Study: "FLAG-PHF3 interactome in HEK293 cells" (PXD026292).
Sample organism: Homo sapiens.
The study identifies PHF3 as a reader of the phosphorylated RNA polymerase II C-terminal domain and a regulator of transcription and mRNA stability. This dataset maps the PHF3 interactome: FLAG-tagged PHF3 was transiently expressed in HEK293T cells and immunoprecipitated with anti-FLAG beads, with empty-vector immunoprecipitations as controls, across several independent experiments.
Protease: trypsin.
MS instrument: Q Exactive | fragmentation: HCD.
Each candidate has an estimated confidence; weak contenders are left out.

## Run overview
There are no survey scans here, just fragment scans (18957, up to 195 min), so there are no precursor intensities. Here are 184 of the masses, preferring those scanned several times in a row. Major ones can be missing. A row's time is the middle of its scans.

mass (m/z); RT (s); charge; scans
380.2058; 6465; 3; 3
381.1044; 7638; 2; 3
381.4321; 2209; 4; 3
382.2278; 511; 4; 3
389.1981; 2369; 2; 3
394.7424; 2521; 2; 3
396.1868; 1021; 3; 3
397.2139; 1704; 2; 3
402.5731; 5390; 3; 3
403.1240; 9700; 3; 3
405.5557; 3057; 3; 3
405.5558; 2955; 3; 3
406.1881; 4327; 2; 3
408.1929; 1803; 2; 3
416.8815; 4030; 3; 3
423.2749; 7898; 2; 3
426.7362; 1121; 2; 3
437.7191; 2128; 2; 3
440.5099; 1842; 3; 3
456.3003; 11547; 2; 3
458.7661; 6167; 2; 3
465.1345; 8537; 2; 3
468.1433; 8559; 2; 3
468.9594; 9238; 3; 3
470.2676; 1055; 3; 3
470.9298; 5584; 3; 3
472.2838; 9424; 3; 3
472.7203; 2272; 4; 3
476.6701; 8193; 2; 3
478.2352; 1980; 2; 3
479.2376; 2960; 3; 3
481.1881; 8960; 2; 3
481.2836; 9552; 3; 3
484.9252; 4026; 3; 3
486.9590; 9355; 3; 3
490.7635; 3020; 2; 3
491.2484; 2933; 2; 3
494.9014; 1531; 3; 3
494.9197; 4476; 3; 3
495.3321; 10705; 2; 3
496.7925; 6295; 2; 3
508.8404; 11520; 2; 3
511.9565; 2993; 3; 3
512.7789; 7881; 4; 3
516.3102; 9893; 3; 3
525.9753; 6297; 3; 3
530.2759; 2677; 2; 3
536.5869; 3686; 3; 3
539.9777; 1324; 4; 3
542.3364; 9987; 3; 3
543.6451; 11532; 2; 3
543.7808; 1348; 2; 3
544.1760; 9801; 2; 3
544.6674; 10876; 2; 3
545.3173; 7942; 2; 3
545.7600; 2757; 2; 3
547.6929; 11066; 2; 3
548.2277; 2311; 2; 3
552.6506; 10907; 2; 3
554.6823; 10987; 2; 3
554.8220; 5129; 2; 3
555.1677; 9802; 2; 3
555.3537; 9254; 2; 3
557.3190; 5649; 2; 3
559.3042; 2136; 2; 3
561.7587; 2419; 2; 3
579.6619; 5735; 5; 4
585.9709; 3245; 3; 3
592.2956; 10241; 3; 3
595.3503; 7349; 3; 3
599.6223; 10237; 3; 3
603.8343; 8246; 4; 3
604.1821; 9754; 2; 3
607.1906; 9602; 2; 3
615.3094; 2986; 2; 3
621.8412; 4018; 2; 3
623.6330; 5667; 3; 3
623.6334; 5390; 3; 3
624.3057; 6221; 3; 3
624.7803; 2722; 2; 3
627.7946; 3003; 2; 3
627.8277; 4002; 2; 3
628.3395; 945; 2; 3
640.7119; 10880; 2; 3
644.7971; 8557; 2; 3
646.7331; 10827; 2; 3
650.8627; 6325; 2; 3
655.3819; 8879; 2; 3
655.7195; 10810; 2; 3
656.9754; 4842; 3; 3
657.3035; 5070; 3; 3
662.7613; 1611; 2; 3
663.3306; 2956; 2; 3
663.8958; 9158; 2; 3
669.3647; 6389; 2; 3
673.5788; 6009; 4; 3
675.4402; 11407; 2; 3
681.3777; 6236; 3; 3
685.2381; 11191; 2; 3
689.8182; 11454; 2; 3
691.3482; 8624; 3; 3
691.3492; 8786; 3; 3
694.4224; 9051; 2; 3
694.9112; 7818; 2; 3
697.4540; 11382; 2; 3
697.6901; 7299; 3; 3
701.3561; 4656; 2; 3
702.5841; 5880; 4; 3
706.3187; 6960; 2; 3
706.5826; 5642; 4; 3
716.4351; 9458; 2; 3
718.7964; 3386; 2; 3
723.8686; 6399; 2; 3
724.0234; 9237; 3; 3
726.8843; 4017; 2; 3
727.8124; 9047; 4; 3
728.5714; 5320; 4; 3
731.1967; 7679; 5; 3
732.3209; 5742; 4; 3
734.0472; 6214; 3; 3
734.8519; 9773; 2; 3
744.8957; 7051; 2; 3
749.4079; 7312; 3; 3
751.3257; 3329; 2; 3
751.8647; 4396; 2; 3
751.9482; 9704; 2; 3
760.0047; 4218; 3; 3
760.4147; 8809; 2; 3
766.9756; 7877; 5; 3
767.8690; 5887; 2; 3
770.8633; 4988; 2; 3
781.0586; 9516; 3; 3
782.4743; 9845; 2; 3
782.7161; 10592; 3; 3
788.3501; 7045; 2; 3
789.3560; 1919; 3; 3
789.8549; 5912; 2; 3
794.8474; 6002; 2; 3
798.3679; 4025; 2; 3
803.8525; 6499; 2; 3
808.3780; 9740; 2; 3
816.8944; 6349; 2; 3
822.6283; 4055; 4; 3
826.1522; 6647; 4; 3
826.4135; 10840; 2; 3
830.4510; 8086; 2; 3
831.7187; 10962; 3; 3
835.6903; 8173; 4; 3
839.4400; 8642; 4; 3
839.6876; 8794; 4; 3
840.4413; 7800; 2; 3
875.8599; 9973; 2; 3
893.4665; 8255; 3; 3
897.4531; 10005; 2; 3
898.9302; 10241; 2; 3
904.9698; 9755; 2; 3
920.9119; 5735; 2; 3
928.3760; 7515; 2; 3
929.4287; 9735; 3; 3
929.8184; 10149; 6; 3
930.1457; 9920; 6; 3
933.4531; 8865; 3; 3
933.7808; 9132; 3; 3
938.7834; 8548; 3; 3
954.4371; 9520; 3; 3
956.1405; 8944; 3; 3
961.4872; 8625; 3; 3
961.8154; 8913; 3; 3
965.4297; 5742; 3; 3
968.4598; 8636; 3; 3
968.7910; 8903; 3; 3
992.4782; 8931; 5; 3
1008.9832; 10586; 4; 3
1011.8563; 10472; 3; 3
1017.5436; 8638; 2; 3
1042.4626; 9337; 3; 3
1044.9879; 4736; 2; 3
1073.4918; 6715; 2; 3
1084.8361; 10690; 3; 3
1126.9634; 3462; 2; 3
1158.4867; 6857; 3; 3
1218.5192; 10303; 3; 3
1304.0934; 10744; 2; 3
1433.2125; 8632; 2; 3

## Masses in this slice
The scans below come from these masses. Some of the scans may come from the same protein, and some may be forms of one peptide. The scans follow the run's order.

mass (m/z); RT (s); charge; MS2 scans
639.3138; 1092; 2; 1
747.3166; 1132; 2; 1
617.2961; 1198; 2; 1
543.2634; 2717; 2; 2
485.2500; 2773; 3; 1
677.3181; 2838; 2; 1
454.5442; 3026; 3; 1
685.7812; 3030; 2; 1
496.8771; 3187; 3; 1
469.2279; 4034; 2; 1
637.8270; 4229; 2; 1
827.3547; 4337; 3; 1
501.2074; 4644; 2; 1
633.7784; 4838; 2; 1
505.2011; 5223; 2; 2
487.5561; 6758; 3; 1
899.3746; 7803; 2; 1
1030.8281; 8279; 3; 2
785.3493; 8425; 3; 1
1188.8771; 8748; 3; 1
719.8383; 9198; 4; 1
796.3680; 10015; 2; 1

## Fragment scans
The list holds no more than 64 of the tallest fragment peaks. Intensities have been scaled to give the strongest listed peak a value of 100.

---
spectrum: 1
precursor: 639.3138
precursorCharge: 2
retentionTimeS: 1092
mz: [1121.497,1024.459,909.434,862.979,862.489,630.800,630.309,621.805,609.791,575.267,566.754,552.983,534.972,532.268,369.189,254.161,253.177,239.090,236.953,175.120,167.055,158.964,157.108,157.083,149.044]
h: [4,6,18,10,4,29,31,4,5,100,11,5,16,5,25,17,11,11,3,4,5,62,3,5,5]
Matched peaks:
m/z 254.161: b2
m/z 369.189: b3
m/z 630.309: p-18(2+)
m/z 630.800: p-17(2+)
m/z 909.434: y8
m/z 1024.459: y9
m/z 1121.497: y10
Proposed sequence: RPDQQLQGEGK plus a sodium ion in place of a proton (+21.982 Da), site not determined, very weak, 25% / another sequence or form, moderate, 75%

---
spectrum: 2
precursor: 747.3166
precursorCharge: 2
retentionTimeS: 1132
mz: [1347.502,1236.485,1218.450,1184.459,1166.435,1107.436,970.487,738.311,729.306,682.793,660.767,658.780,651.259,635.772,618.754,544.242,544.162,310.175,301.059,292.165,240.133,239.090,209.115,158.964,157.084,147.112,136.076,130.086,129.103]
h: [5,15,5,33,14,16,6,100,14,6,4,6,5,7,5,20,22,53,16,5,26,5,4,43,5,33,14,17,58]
Matched peaks:
m/z 129.103: y1-18
m/z 130.086: y1-17
m/z 136.076: Y immonium
m/z 147.112: y1
m/z 240.133: b2-18
m/z 292.165: y2-18
m/z 310.175: y2
m/z 618.754: y10(2+)
m/z 682.793: y11(2+)
m/z 738.311: p-18(2+)
m/z 1107.436: y9
m/z 1166.435: b10-18
m/z 1184.459: b10
m/z 1236.485: y10
m/z 1347.502: b11
Proposed sequence: EKEETEGETEYK, carrying a sodium ion in place of a proton (+21.982 Da) at an undetermined site, weak, 40% / another sequence or form, weak, 60%

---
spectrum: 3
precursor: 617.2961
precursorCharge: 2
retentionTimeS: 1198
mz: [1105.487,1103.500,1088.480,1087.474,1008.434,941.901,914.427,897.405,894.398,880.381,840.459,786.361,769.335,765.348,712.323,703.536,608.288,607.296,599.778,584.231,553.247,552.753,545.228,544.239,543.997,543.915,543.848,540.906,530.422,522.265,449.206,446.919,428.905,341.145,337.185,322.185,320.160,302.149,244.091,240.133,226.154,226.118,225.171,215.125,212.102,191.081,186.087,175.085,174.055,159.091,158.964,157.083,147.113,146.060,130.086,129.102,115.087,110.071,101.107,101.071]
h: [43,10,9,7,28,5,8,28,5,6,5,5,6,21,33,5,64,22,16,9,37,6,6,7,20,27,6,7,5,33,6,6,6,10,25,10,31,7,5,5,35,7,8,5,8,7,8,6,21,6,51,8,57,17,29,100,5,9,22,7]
Matched peaks:
m/z 101.071: Q immonium
m/z 101.107: a1
m/z 129.102: y1-18
m/z 130.086: y1-17
m/z 147.113: y1
m/z 159.091: W immonium
m/z 186.087: internal-GQ
m/z 212.102: internal-PN
m/z 226.154: b2
m/z 244.091: internal-NE
m/z 320.160: y2-17
m/z 322.185: b3-18
m/z 337.185: y2
m/z 341.145: internal-PNE
m/z 449.206: b9(2+)
m/z 522.265: y4
m/z 544.239: b10(2+)
m/z 553.247: y10(2+)
m/z 584.231: internal-PNEGAD
m/z 608.288: p-18(2+)
m/z 712.323: b7
m/z 765.348: y7
m/z 769.335: b8
m/z 880.381: b9-17
m/z 894.398: y8
m/z 897.405: b9
m/z 1008.434: y9
m/z 1087.474: b10
m/z 1088.480: b10 M+1
m/z 1105.487: y10
Proposed sequence: KPNEGADGQW(+3.99)K, strong, 90%

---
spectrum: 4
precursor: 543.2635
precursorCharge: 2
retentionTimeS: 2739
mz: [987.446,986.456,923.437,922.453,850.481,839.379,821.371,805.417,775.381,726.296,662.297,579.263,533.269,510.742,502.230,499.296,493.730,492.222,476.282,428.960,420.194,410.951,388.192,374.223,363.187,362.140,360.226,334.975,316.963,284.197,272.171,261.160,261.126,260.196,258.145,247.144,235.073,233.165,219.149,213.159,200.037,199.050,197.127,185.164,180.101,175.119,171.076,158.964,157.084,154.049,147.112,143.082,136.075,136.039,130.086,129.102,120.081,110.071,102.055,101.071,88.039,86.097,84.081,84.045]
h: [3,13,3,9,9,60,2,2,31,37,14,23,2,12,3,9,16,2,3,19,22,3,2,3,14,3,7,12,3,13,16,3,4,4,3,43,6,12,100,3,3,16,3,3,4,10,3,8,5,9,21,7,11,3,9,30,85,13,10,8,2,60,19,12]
Matched peaks:
m/z 84.045: E-18 immonium
m/z 84.081: K-17 immonium
m/z 86.097: L/I immonium
m/z 102.055: E immonium
m/z 120.081: F immonium
m/z 129.102: y1-18
m/z 130.086: y1-17
m/z 147.112: y1
m/z 219.149: a2
m/z 233.165: internal-FL-28
m/z 235.073: internal-M(+15.99)S
m/z 247.144: b2
m/z 258.145: y2-18
m/z 261.126: internal-LM(+15.99)
m/z 261.160: internal-FL
m/z 360.226: b3
m/z 363.187: y3
m/z 388.192: y7-64(2+)
m/z 420.194: y7(2+)
m/z 493.730: y8(2+)
m/z 579.263: y5
m/z 662.297: y6-64
m/z 726.296: y6
m/z 775.381: y7-64
m/z 821.371: y7-18
m/z 839.379: y7
m/z 922.453: y8-64
m/z 986.456: y8
Proposed sequence: VFLM(+15.99)SESEK, very strong, 99%

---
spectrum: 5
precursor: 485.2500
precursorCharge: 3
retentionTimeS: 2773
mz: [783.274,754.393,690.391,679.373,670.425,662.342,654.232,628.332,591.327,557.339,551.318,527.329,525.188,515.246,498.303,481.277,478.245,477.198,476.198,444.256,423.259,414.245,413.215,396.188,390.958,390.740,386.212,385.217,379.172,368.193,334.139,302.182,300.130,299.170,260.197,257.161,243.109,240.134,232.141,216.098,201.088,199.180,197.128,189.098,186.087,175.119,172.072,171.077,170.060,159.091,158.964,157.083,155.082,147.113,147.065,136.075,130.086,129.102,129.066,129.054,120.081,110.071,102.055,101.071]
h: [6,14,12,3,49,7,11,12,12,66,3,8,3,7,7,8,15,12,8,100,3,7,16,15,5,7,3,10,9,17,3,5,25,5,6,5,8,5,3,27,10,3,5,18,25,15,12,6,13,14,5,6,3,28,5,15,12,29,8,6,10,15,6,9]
Matched peaks:
m/z 101.071: Q immonium
m/z 102.055: E immonium
m/z 120.081: b2-18(2+)
m/z 129.102: y1-18
m/z 130.086: y1-17
m/z 136.075: Y immonium
m/z 147.113: y1
m/z 240.134: b2-17
m/z 257.161: b2
m/z 260.197: y2
m/z 368.193: b3-18
m/z 423.259: y3
m/z 515.246: b4
m/z 551.318: y4
m/z 628.332: b5
m/z 679.373: y5
Proposed sequence: KQEELM(+15.99)QQYLK, very strong, 99%
Probably co-isolated: GGGQIIPTAR, 2+, precursor 485.28. Ions: b3 172.072, y1 175.119, b4 300.130, b5 413.215, y4 444.256, y5 557.339, y6 670.425

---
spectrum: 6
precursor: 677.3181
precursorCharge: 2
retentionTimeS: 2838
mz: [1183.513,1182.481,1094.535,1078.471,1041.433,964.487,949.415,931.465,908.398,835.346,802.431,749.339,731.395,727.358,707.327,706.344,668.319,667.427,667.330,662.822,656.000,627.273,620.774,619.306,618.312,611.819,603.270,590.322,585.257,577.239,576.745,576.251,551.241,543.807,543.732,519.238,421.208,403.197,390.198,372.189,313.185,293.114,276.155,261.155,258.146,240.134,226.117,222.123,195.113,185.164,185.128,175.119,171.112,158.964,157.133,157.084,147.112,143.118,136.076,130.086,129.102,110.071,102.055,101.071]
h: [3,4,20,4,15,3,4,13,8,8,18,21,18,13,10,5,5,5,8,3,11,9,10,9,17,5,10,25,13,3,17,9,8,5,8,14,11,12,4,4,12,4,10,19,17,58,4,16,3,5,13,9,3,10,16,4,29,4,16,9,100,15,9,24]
Matched peaks:
m/z 101.071: Q immonium
m/z 102.055: E immonium
m/z 129.102: y1-18
m/z 130.086: y1-17
m/z 136.076: Y immonium
m/z 147.112: y1
m/z 157.133: a2
m/z 185.128: b2
m/z 258.146: y2-18
m/z 276.155: y2
m/z 313.185: b3
m/z 576.251: y9-18(2+)
m/z 576.745: y9-17(2+)
m/z 585.257: y9(2+)
m/z 620.774: y10(2+)
m/z 627.273: b5
m/z 668.319: p-18(2+)
m/z 727.358: y6
m/z 1041.433: y8
m/z 1078.471: b9
Proposed sequence: LAQYEPPQEEK plus a sodium ion in place of a proton (+21.982 Da), site not determined, strong, 90%

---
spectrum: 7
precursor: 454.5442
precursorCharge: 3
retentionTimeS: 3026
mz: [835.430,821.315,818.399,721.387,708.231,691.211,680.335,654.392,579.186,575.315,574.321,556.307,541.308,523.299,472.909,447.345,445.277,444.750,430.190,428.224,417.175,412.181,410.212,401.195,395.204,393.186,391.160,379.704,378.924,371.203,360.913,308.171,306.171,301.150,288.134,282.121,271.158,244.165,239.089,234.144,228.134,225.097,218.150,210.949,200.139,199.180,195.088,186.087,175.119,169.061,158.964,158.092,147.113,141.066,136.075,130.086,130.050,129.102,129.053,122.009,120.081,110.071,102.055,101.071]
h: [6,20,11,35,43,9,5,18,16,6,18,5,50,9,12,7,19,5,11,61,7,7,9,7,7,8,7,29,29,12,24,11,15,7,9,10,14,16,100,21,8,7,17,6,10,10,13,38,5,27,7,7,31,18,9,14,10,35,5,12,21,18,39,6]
Matched peaks:
m/z 102.055: E immonium
m/z 110.071: H immonium
m/z 129.102: y1-18
m/z 130.086: y1-17
m/z 147.113: y1
m/z 234.144: y2
m/z 271.158: y5(2+)
m/z 282.121: internal-GHS
m/z 301.150: b3
m/z 308.171: internal-LGH
m/z 371.203: y3
m/z 395.204: internal-LGHS
m/z 410.212: y4-18
m/z 412.181: b4-18
m/z 428.224: y4
m/z 430.190: b4
m/z 523.299: y5-18
m/z 541.308: y5
m/z 579.186: b5
m/z 654.392: y6
m/z 691.211: b6-17
m/z 708.231: b6
m/z 821.315: b7
Proposed sequence: KGDEC(+45.99)ELLGHSK, very strong, 99%

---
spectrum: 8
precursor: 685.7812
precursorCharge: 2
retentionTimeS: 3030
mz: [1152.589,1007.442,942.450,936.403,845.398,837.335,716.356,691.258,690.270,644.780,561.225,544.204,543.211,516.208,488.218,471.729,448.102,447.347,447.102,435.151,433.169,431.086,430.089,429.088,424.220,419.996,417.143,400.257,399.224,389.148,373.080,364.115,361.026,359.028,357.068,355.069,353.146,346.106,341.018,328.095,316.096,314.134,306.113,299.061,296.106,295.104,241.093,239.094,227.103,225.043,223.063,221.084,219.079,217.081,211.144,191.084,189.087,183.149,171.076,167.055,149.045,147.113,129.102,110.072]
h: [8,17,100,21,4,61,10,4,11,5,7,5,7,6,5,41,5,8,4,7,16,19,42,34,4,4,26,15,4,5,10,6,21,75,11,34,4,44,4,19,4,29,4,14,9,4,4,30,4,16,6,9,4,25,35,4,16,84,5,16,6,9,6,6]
Matched peaks:
m/z 110.072: H immonium
m/z 129.102: y1-18
m/z 147.113: y1
m/z 189.087: a2
m/z 217.081: b2
m/z 296.106: y2
m/z 306.113: internal-SM(+15.99)A
m/z 346.106: b3-18
m/z 364.115: b3
m/z 417.143: b4-18
m/z 433.169: y3
m/z 435.151: b4
m/z 516.208: b5-18
m/z 543.211: y4-18
m/z 544.204: y4-17
m/z 561.225: y4
m/z 690.270: y5
m/z 837.335: y6
m/z 936.403: y7
m/z 1007.442: y8
Proposed sequence: ESM(+15.99)AVFEQHC(+45.99)K, very strong, 99%

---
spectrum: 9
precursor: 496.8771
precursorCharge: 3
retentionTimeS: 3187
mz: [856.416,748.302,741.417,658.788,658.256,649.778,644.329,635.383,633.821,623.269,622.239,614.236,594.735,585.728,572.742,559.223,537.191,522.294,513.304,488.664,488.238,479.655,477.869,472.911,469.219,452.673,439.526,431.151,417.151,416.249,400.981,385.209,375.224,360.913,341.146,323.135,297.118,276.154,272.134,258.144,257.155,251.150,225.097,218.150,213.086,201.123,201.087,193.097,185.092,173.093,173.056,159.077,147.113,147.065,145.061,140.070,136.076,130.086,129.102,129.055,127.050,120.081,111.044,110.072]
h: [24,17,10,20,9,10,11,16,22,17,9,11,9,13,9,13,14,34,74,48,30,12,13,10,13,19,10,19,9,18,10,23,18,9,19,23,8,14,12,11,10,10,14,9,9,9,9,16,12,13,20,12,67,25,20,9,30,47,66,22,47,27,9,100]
Matched peaks:
m/z 129.102: y1-18
m/z 130.086: y1-17
m/z 136.076: Y immonium
m/z 145.061: a2
m/z 147.113: y1
m/z 173.056: b2
m/z 201.123: y2-17
m/z 218.150: y2
m/z 257.155: y5(2+)
m/z 416.249: y4
m/z 439.526: y12(3+)
m/z 477.869: y13(3+)
m/z 513.304: y5
m/z 572.742: y10(2+)
m/z 623.269: y11(2+)
m/z 649.778: y12-18(2+)
m/z 658.788: y12(2+)
Proposed sequence: GDATVSYEDPPTAK, carrying a calcium ion in place of two protons (+37.947 Da) at an undetermined site, strong, 90%

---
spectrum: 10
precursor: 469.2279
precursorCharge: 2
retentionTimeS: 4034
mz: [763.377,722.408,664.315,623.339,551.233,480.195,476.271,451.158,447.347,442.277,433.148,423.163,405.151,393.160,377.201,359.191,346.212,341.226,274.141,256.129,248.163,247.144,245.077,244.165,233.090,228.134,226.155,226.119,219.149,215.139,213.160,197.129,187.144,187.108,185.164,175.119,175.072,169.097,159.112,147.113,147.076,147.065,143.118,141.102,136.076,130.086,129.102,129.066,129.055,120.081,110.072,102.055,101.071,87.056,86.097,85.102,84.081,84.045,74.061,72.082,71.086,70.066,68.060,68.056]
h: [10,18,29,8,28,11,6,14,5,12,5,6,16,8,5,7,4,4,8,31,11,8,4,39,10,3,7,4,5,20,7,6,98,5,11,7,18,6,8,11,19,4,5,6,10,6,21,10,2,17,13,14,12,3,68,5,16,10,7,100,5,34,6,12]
Matched peaks:
m/z 70.066: P immonium
m/z 72.082: V immonium
m/z 84.081: K-17 immonium
m/z 86.097: L/I immonium
m/z 129.102: y1-18
m/z 130.086: y1-17
m/z 147.076: a2
m/z 147.113: y1
m/z 159.112: internal-SV-28
m/z 169.097: internal-SV-18
m/z 175.072: b2
m/z 185.164: internal-VL-28
m/z 187.108: internal-SV
m/z 213.160: internal-VL
m/z 226.155: y2-18
m/z 244.165: y2
m/z 256.129: b3-18
m/z 274.141: b3
m/z 393.160: y3
m/z 480.195: y4
m/z 551.233: y5
m/z 664.315: y6
m/z 763.377: y7
Proposed sequence: SSVLASC(+45.99)PK, very strong, 99%

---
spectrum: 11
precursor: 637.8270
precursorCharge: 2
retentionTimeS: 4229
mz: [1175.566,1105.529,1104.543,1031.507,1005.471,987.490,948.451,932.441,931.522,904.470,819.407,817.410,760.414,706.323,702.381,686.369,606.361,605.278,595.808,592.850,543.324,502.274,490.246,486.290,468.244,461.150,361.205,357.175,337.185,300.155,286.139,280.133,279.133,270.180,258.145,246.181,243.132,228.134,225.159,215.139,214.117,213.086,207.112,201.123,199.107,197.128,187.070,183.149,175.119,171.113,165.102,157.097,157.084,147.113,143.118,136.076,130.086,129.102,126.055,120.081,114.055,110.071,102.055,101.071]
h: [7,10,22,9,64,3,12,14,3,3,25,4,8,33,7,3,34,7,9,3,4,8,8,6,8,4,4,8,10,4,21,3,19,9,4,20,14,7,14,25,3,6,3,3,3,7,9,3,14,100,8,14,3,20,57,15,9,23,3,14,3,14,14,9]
Matched peaks:
m/z 102.055: E immonium
m/z 129.102: y1-18
m/z 130.086: y1-17
m/z 143.118: a2
m/z 147.113: y1
m/z 157.097: internal-VG
m/z 171.113: b2
m/z 187.070: internal-GE
m/z 197.128: internal-LT-18
m/z 215.139: internal-LT
m/z 228.134: internal-AVG
m/z 243.132: internal-EL
m/z 246.181: y2
m/z 270.180: b3
m/z 286.139: internal-VGE
m/z 300.155: internal-GEL
m/z 357.175: internal-AVGE
m/z 361.205: y3
m/z 461.150: internal-TDED
m/z 490.246: y4
m/z 605.278: y5
m/z 706.323: y6
m/z 819.407: y7
m/z 948.451: y8
m/z 1005.471: y9
m/z 1104.543: y10
m/z 1175.566: y11
Proposed sequence: VAVGELTDEDVK, very strong, 99%

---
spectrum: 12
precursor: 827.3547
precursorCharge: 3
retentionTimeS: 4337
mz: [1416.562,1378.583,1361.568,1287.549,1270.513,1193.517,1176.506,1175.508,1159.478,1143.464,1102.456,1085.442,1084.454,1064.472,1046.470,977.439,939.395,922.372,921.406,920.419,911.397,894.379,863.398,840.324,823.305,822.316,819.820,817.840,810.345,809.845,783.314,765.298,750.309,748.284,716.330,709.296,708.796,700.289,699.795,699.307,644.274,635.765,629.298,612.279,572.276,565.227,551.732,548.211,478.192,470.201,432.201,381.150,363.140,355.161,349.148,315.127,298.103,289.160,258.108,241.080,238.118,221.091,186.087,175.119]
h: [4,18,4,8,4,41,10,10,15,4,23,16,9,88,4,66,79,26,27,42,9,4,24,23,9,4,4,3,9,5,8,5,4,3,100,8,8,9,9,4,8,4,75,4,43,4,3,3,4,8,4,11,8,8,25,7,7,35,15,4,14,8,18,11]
Matched peaks:
m/z 175.119: y1
m/z 186.087: internal-GQ
m/z 221.091: internal-YG
m/z 238.118: y4(2+)
m/z 258.108: internal-QE
m/z 289.160: y2
m/z 315.127: internal-GQE
m/z 349.148: internal-YGQ
m/z 363.140: b3-18
m/z 381.150: b3
m/z 432.201: y8(2+)
m/z 470.201: b9(2+)
m/z 478.192: internal-YGQE
m/z 548.211: b5-17
m/z 551.732: b10(2+)
m/z 565.227: b5
m/z 572.276: y5
m/z 612.279: y6-17
m/z 629.298: y6
m/z 635.765: b12-17(2+)
m/z 644.274: b12(2+)
m/z 699.307: y7-17
m/z 699.795: b13-18(2+)
m/z 708.796: b13(2+)
m/z 709.296: b13(2+) M+1
m/z 716.330: y7
m/z 765.298: b7-18
m/z 783.314: b7
m/z 822.316: b8-18
m/z 823.305: b8-17
m/z 840.324: b8
m/z 863.398: y8
m/z 911.397: a9
m/z 920.419: y9
m/z 922.372: b9-17
m/z 939.395: b9
m/z 977.439: y10
m/z 1046.470: y11-18
m/z 1064.472: y11
m/z 1084.454: b10-18
m/z 1085.442: b10-17
m/z 1102.456: b10
m/z 1159.478: b11
m/z 1175.508: y12-18
m/z 1176.506: y23(2+)
m/z 1193.517: y12
m/z 1270.513: b12-17
m/z 1287.549: b12
m/z 1361.568: y14-17
m/z 1378.583: y14
m/z 1416.562: b13
Proposed sequence: QDHPSSMGVYGQESGGFSGPGENR, very strong, 99%

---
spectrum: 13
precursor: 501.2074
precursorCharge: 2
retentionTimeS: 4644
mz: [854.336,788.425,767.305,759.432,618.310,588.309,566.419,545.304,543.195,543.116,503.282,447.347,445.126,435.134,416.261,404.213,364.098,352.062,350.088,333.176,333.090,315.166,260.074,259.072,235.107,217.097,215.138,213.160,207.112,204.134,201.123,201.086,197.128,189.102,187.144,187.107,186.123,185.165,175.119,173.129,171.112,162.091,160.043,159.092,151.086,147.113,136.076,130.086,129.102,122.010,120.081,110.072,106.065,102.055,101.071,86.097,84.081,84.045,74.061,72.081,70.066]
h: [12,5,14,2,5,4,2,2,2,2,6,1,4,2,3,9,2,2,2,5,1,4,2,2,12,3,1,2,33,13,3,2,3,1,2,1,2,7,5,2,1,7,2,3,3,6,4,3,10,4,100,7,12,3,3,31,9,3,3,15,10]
Matched peaks:
m/z 72.081: V immonium
m/z 84.045: E-18 immonium
m/z 84.081: K-17 immonium
m/z 102.055: E immonium
m/z 120.081: F immonium
m/z 129.102: y1-18
m/z 130.086: y1-17
m/z 147.113: y1
m/z 171.112: internal-VA
m/z 186.123: y2-18
m/z 187.107: y2-17
m/z 201.086: internal-AE
m/z 204.134: y2
m/z 207.112: a2
m/z 217.097: b2-18
m/z 235.107: b2
m/z 315.166: y3-18
m/z 333.176: y3
m/z 352.062: internal-SC(+45.99)D
m/z 364.098: internal-C(+45.99)DV
m/z 404.213: y4
m/z 435.134: internal-C(+45.99)DVA
m/z 503.282: y5
m/z 618.310: y6
m/z 767.305: y7
m/z 854.336: y8
Proposed sequence: FSC(+45.99)DVAEGK, very strong, 99%

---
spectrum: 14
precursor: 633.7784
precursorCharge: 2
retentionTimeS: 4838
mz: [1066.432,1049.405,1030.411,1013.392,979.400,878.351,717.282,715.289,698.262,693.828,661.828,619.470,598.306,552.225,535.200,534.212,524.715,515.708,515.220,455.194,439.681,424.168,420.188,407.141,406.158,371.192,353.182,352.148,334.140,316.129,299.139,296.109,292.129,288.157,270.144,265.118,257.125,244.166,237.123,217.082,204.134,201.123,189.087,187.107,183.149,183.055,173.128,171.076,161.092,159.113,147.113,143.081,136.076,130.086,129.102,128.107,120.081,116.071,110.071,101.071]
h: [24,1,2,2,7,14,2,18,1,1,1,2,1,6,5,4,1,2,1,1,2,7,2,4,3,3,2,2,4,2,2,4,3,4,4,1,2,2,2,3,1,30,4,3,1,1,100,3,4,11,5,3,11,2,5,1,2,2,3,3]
Matched peaks:
m/z 101.071: Q immonium
m/z 129.102: y1-18
m/z 130.086: y1-17
m/z 136.076: Y immonium
m/z 147.113: y1
m/z 161.092: internal-ST-28
m/z 171.076: internal-ST-18
m/z 173.128: a2
m/z 189.087: internal-ST
m/z 201.123: b2
m/z 237.123: internal-TY-28
m/z 257.125: internal-QQ
m/z 265.118: internal-TY
m/z 270.144: b3-18
m/z 288.157: b3
m/z 292.129: internal-YQ
m/z 296.109: y2
m/z 334.140: internal-STY-18
m/z 352.148: internal-STY
m/z 371.192: b4-18
m/z 406.158: y3-18
m/z 407.141: y3-17
m/z 420.188: internal-YQQ
m/z 424.168: y3
m/z 439.681: y6(2+)
m/z 455.194: internal-YYQ
m/z 524.715: y8-18(2+)
m/z 534.212: y4-18
m/z 535.200: y4-17
m/z 552.225: y4
m/z 698.262: y5-17
m/z 715.289: y5
m/z 878.351: y6
m/z 979.400: y7
m/z 1049.405: y8-17
m/z 1066.432: y8
Proposed sequence: SLSTYYQQC(+45.99)K, very strong, 99%

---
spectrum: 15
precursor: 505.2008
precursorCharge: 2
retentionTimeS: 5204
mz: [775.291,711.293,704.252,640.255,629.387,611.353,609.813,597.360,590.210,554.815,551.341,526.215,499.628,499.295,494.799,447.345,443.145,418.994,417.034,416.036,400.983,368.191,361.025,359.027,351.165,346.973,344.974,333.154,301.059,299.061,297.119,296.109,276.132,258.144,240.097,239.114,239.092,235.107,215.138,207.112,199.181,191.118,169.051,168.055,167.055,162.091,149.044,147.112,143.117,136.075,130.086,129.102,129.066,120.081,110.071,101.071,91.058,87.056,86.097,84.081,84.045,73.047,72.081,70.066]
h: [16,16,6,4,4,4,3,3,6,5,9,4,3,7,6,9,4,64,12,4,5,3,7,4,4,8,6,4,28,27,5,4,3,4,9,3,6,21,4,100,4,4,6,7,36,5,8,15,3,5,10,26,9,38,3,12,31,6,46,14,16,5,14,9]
Matched peaks:
m/z 84.081: K-17 immonium
m/z 87.056: N immonium
m/z 120.081: F immonium
m/z 129.102: y1-18
m/z 130.086: y1-17
m/z 147.112: y1
m/z 207.112: a2
m/z 235.107: b2
m/z 296.109: y2
m/z 333.154: internal-FAN
m/z 443.145: y3
m/z 526.215: y4-64
m/z 590.210: y4
m/z 640.255: y5-64
m/z 704.252: y5
m/z 711.293: y6-64
m/z 775.291: y6
Proposed sequence: SFANFM(+15.99)C(+45.99)K, very strong, 99%

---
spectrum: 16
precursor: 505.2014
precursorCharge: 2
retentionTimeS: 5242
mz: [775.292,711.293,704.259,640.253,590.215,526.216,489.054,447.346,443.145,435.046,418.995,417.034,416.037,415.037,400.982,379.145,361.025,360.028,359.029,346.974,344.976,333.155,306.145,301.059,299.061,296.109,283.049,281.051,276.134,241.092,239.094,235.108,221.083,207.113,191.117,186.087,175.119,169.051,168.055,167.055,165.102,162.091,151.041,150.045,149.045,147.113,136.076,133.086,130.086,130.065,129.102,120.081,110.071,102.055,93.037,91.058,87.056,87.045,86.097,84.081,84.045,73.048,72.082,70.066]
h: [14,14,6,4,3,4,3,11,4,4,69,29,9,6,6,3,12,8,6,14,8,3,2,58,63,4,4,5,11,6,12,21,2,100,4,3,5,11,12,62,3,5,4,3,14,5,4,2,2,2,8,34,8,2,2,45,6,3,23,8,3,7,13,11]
Same precursor as scan 15. Shared peaks include scan 15's b2, y1, y2, y3, y4, y5 and y6.
Matched peaks:
m/z 84.081: K-17 immonium
m/z 87.056: N immonium
m/z 120.081: F immonium
m/z 129.102: y1-18
m/z 130.086: y1-17
m/z 147.113: y1
m/z 207.113: a2
m/z 235.108: b2
m/z 296.109: y2
m/z 306.145: b3
m/z 333.155: internal-FAN
m/z 379.145: y3-64
m/z 443.145: y3
m/z 526.216: y4-64
m/z 590.215: y4
m/z 640.253: y5-64
m/z 704.259: y5
m/z 711.293: y6-64
m/z 775.292: y6
Proposed sequence: SFANFM(+15.99)C(+45.99)K, very strong, 99%

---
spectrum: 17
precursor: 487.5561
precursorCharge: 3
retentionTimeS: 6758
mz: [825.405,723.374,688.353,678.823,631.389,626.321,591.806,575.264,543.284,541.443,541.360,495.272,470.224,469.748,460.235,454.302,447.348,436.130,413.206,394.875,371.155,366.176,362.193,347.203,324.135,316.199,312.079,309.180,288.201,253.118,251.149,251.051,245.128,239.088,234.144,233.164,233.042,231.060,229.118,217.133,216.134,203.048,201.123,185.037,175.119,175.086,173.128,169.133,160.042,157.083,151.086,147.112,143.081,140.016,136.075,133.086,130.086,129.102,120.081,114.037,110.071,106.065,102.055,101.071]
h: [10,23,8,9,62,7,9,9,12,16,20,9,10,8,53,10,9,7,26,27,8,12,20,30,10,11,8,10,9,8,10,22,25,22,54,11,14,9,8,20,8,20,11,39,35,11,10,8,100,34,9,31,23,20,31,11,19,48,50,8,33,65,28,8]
Matched peaks:
m/z 102.055: a1
m/z 110.071: H immonium
m/z 120.081: F immonium
m/z 129.102: y1-18
m/z 130.086: y1-17
m/z 147.112: y1
m/z 216.134: y2-18
m/z 234.144: y2
m/z 251.051: a2
m/z 366.176: internal-HID
m/z 394.875: y10(3+)
m/z 413.206: y7(2+)
m/z 460.235: y4
m/z 469.748: y8(2+)
m/z 495.272: internal-PFLH
m/z 543.284: y9(2+)
m/z 575.264: y5
m/z 591.806: y10(2+)
m/z 688.353: y6
m/z 723.374: internal-PFLHID
m/z 825.405: y7
Proposed sequence: EC(+45.99)PFLHIDPESK, very strong, 99%

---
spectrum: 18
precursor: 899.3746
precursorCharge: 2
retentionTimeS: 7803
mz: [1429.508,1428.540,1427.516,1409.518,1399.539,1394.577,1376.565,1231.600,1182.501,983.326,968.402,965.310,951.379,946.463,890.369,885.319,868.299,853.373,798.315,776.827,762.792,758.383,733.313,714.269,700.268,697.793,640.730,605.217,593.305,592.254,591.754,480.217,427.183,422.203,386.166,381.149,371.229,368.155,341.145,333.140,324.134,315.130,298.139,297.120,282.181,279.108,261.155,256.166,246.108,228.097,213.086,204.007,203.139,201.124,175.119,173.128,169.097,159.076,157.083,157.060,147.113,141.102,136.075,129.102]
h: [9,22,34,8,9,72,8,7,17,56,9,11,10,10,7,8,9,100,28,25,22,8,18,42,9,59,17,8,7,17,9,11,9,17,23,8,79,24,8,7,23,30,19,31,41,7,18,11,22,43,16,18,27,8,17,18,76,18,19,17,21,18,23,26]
Matched peaks:
m/z 157.060: b2-18
m/z 203.139: y2
m/z 228.097: b3-18
m/z 246.108: b3
m/z 256.166: y3-18
m/z 282.181: internal-PAL
m/z 298.139: internal-PEA
m/z 315.130: b4-18
m/z 333.140: b4
m/z 371.229: y4
m/z 386.166: b5-18
m/z 868.299: b9
m/z 890.369: p-18(2+)
m/z 965.310: b10-18
m/z 983.326: b10
m/z 1182.501: y11
m/z 1376.565: y13-18
m/z 1394.577: y13
m/z 1399.539: a14
m/z 1409.518: b14-18
m/z 1427.516: b14
Proposed sequence: SSASAPDVDDPEAFPALA plus a calcium ion in place of two protons (+37.947 Da), site not determined, weak, 40% / another sequence or form, weak, 60%

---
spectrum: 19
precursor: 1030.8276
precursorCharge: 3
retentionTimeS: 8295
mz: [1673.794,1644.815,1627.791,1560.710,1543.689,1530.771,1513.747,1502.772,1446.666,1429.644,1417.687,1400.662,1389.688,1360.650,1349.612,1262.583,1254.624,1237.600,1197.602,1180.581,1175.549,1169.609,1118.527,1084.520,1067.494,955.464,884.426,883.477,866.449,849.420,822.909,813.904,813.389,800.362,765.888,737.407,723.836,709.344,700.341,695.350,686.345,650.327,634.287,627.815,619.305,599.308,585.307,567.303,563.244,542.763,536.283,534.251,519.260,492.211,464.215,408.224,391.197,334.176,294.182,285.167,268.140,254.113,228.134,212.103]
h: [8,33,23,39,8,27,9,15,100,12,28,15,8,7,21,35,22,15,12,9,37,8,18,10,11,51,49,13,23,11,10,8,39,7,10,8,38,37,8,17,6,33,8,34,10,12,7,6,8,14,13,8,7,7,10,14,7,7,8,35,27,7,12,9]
Matched peaks: none
Proposed sequence: none found

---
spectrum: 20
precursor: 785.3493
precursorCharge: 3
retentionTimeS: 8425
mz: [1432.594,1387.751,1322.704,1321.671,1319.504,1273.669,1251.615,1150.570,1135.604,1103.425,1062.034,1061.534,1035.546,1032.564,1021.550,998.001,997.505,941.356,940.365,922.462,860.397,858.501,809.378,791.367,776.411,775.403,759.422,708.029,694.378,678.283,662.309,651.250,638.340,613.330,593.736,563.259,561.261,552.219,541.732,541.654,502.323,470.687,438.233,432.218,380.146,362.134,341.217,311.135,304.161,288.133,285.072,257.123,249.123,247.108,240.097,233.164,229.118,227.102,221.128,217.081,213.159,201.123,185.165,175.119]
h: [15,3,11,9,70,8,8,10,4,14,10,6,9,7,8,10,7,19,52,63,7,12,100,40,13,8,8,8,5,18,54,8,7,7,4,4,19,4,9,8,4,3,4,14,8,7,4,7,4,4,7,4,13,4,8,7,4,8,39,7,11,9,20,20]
Matched peaks:
m/z 175.119: y1
m/z 201.123: internal-DL-28
m/z 217.081: internal-TD
m/z 221.128: internal-FT-28
m/z 229.118: internal-DL
m/z 249.123: internal-FT
m/z 304.161: y2
m/z 362.134: internal-YTD-18
m/z 380.146: internal-YTD
m/z 432.218: y3
m/z 470.687: b7(2+)
m/z 552.219: b8(2+)
m/z 561.261: y4
m/z 563.259: b4
m/z 593.736: b9-18(2+)
m/z 651.250: b10-18(2+)
m/z 662.309: y5
m/z 678.283: b5
m/z 791.367: b6
m/z 809.378: y6
m/z 922.462: y7
m/z 940.365: b7
m/z 1035.546: y8
m/z 1103.425: b8
m/z 1150.570: y9
m/z 1251.615: y10
m/z 1319.504: b10
m/z 1432.594: b11
Proposed sequence: RYDQDLC(+45.99)YTDILFTEQER, very strong, 99%

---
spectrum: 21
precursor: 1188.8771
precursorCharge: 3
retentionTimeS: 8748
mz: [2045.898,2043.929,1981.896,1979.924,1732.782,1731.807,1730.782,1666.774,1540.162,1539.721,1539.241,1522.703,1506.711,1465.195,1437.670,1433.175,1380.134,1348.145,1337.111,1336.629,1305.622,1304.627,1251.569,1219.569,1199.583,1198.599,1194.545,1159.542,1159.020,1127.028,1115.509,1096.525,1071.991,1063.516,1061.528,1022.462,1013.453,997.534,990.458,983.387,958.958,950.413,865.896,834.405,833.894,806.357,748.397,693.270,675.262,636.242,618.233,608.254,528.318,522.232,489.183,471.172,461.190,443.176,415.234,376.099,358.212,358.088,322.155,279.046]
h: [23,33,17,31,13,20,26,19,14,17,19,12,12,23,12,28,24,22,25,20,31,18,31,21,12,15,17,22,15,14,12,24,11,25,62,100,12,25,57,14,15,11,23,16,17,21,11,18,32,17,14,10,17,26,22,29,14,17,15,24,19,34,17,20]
Matched peaks:
m/z 279.046: b2
m/z 322.155: y2
m/z 358.088: b3-18
m/z 358.212: internal-PLF
m/z 376.099: b3
m/z 415.234: internal-PLFG
m/z 461.190: a4
m/z 471.172: b4-18
m/z 489.183: b4
m/z 522.232: y4
m/z 528.318: internal-PLFGL
m/z 608.254: a5
m/z 618.233: b5-18
m/z 636.242: b5
m/z 675.262: b6-18
m/z 693.270: b6
m/z 748.397: y6
m/z 806.357: b7
m/z 833.894: y16-64(2+)
m/z 865.896: y16(2+)
m/z 950.413: b9
m/z 990.458: y19-64(2+)
m/z 997.534: y9-64
m/z 1013.453: y19-18(2+)
m/z 1022.462: y19(2+)
m/z 1061.528: y9
m/z 1071.991: y20(2+)
m/z 1115.509: y21(2+)
m/z 1127.028: y22-64(2+)
m/z 1159.020: y22(2+)
m/z 1159.542: b11-18
m/z 1194.545: y23(2+)
m/z 1198.599: y10
m/z 1219.569: y24-64(2+)
m/z 1251.569: y24(2+)
m/z 1304.627: y26-64(2+)
m/z 1336.629: y26(2+)
m/z 1380.134: y27(2+)
m/z 1465.195: y29(2+)
m/z 1730.782: y16
m/z 1979.924: y19-64
m/z 2043.929: y19
Proposed sequence: EC(+45.99)PLFGLSGINASSVPTDGSGPSM(+15.99)HPSELIAEM(+15.99)R, very strong, 99%

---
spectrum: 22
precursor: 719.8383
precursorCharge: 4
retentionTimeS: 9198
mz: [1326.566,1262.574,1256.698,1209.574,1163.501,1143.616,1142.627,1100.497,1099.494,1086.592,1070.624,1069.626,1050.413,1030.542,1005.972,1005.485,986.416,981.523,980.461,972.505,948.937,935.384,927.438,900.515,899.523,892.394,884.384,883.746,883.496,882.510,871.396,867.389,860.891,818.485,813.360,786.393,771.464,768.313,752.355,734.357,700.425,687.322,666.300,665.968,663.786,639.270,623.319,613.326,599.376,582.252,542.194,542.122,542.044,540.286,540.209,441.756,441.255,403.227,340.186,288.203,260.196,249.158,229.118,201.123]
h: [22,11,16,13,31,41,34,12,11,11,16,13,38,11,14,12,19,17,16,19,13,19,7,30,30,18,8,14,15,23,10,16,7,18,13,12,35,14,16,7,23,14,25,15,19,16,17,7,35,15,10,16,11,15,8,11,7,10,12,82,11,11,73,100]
Matched peaks:
m/z 201.123: a2
m/z 229.118: b2
m/z 288.203: y2
m/z 403.227: y3
m/z 540.286: y4
m/z 582.252: y9(2+)
m/z 663.786: y10(2+)
m/z 687.322: y5
m/z 768.313: b7
m/z 786.393: y6
m/z 813.360: y13(2+)
m/z 867.389: b8
m/z 871.396: y7-64
m/z 892.394: y15(2+)
m/z 935.384: y7
m/z 948.937: y16(2+)
m/z 980.461: b9
m/z 986.416: y8-64
m/z 1005.485: y17(2+)
m/z 1050.413: y8
m/z 1099.494: y9-64
m/z 1100.497: y9-64 M+1
m/z 1163.501: y9
m/z 1326.566: y10
Proposed sequence: VEESGEHVILGTGELYLDC(+45.99)VM(+15.99)HDLR, very strong, 99%

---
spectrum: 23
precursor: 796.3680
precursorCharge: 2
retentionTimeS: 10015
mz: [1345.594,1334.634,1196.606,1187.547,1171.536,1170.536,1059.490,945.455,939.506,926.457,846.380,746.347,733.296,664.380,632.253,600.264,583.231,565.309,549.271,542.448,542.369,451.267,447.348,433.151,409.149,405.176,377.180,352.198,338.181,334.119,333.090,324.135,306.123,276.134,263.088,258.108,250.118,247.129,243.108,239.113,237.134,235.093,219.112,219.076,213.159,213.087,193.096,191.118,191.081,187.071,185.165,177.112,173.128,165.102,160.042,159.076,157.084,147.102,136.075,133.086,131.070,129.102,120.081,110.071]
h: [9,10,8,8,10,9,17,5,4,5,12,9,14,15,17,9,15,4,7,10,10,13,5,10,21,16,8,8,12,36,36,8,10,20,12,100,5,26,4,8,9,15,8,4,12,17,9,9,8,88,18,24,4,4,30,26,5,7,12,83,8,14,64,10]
Matched peaks:
m/z 110.071: H immonium
m/z 120.081: F immonium
m/z 159.076: a2
m/z 185.165: internal-VL-28
m/z 187.071: b2
m/z 191.118: internal-AF-28
m/z 213.159: internal-VL
m/z 219.112: internal-AF
m/z 235.093: internal-C(+45.99)L-28
m/z 237.134: internal-HV
m/z 239.113: internal-TH
m/z 243.108: internal-QN
m/z 247.129: y2
m/z 258.108: b3
m/z 263.088: internal-C(+45.99)L
m/z 276.134: internal-FQ
m/z 338.181: internal-THV
m/z 352.198: internal-LTH
m/z 377.180: a4
m/z 405.176: b4
m/z 451.267: internal-VLTH
m/z 549.271: b10(2+)
m/z 632.253: y5
m/z 733.296: y6
m/z 746.347: b7
m/z 846.380: y7
m/z 945.455: y8
m/z 1059.490: y9
m/z 1170.536: y10-17
m/z 1171.536: y10-17 M+1
m/z 1187.547: y10
m/z 1196.606: b11
m/z 1334.634: y11
m/z 1345.594: b12
Proposed sequence: DAAFQNVLTHVC(+45.99)LD, very strong, 99%

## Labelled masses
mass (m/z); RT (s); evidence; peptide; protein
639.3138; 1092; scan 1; RPDQQLQGEGK + a sodium ion in place of a proton (+21.982 Da) (site open) (only a guess); SERBP1, if the peptide is right
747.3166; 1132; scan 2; EKEETEGETEYK with a sodium ion in place of a proton (+21.982 Da); the site is not settled (only a guess); CIR1, if the peptide is right
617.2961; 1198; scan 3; KPNEGADGQW(+3.99)K; SERBP1
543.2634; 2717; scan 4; VFLM(+15.99)SESEK; DDX23
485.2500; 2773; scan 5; KQEELM(+15.99)QQYLK; CIR1
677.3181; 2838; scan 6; LAQYEPPQEEK and a sodium ion in place of a proton (+21.982 Da), position not fixed by the fragments; MYCBP
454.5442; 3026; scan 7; KGDEC(+45.99)ELLGHSK; TUFM
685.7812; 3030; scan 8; ESM(+15.99)AVFEQHC(+45.99)K; MAP3K7
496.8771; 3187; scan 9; GDATVSYEDPPTAK plus a calcium ion in place of two protons (+37.947 Da), site not determined; EWSR1
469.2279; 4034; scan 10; SSVLASC(+45.99)PK; TFAM
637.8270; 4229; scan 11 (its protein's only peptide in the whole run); VAVGELTDEDVK; MCM2 (rests on one peptide)
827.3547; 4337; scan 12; QDHPSSMGVYGQESGGFSGPGENR; EWSR1
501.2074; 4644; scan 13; FSC(+45.99)DVAEGK; AGL
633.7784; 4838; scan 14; SLSTYYQQC(+45.99)K; MAP3K7
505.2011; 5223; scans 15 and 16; SFANFM(+15.99)C(+45.99)K; CIR1
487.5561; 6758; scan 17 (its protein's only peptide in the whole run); EC(+45.99)PFLHIDPESK; CPSF4 (rests on one peptide)
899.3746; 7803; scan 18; SSASAPDVDDPEAFPALA with a calcium ion in place of two protons (+37.947 Da) (unlocalised) (only a guess); SERBP1, if the peptide is right
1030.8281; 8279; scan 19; unknown; -
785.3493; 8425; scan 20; RYDQDLC(+45.99)YTDILFTEQER; EFTUD2
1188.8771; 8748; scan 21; EC(+45.99)PLFGLSGINASSVPTDGSGPSM(+15.99)HPSELIAEM(+15.99)R; CIR1
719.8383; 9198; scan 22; VEESGEHVILGTGELYLDC(+45.99)VM(+15.99)HDLR; EFTUD2
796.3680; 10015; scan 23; DAAFQNVLTHVC(+45.99)LD; ATAD1

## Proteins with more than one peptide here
- Scans 5, 15, 16 and 21: 3 peptides of Corepressor interacting with RBPJ 1 (CIR1, Q86X95). These scans cover residues 4-11, 38-48 and 142-175 of its 450 residues. Scan 2 may belong here too.
- Scans 8 and 14: 2 peptides of Mitogen-activated protein kinase kinase kinase 7 (MAP3K7, O43318). These scans cover residues 518-528 and 580-589 of its 606 residues.
- Scans 9 and 12: 2 peptides of RNA-binding protein EWS (EWSR1, Q01844). These scans cover residues 269-292 and 411-424 of its 656 residues.
- Scans 20 and 22: 2 peptides of 116 kDa U5 small nuclear ribonucleoprotein component (EFTUD2, Q15029). These scans cover residues 160-177 and 621-645 of its 972 residues.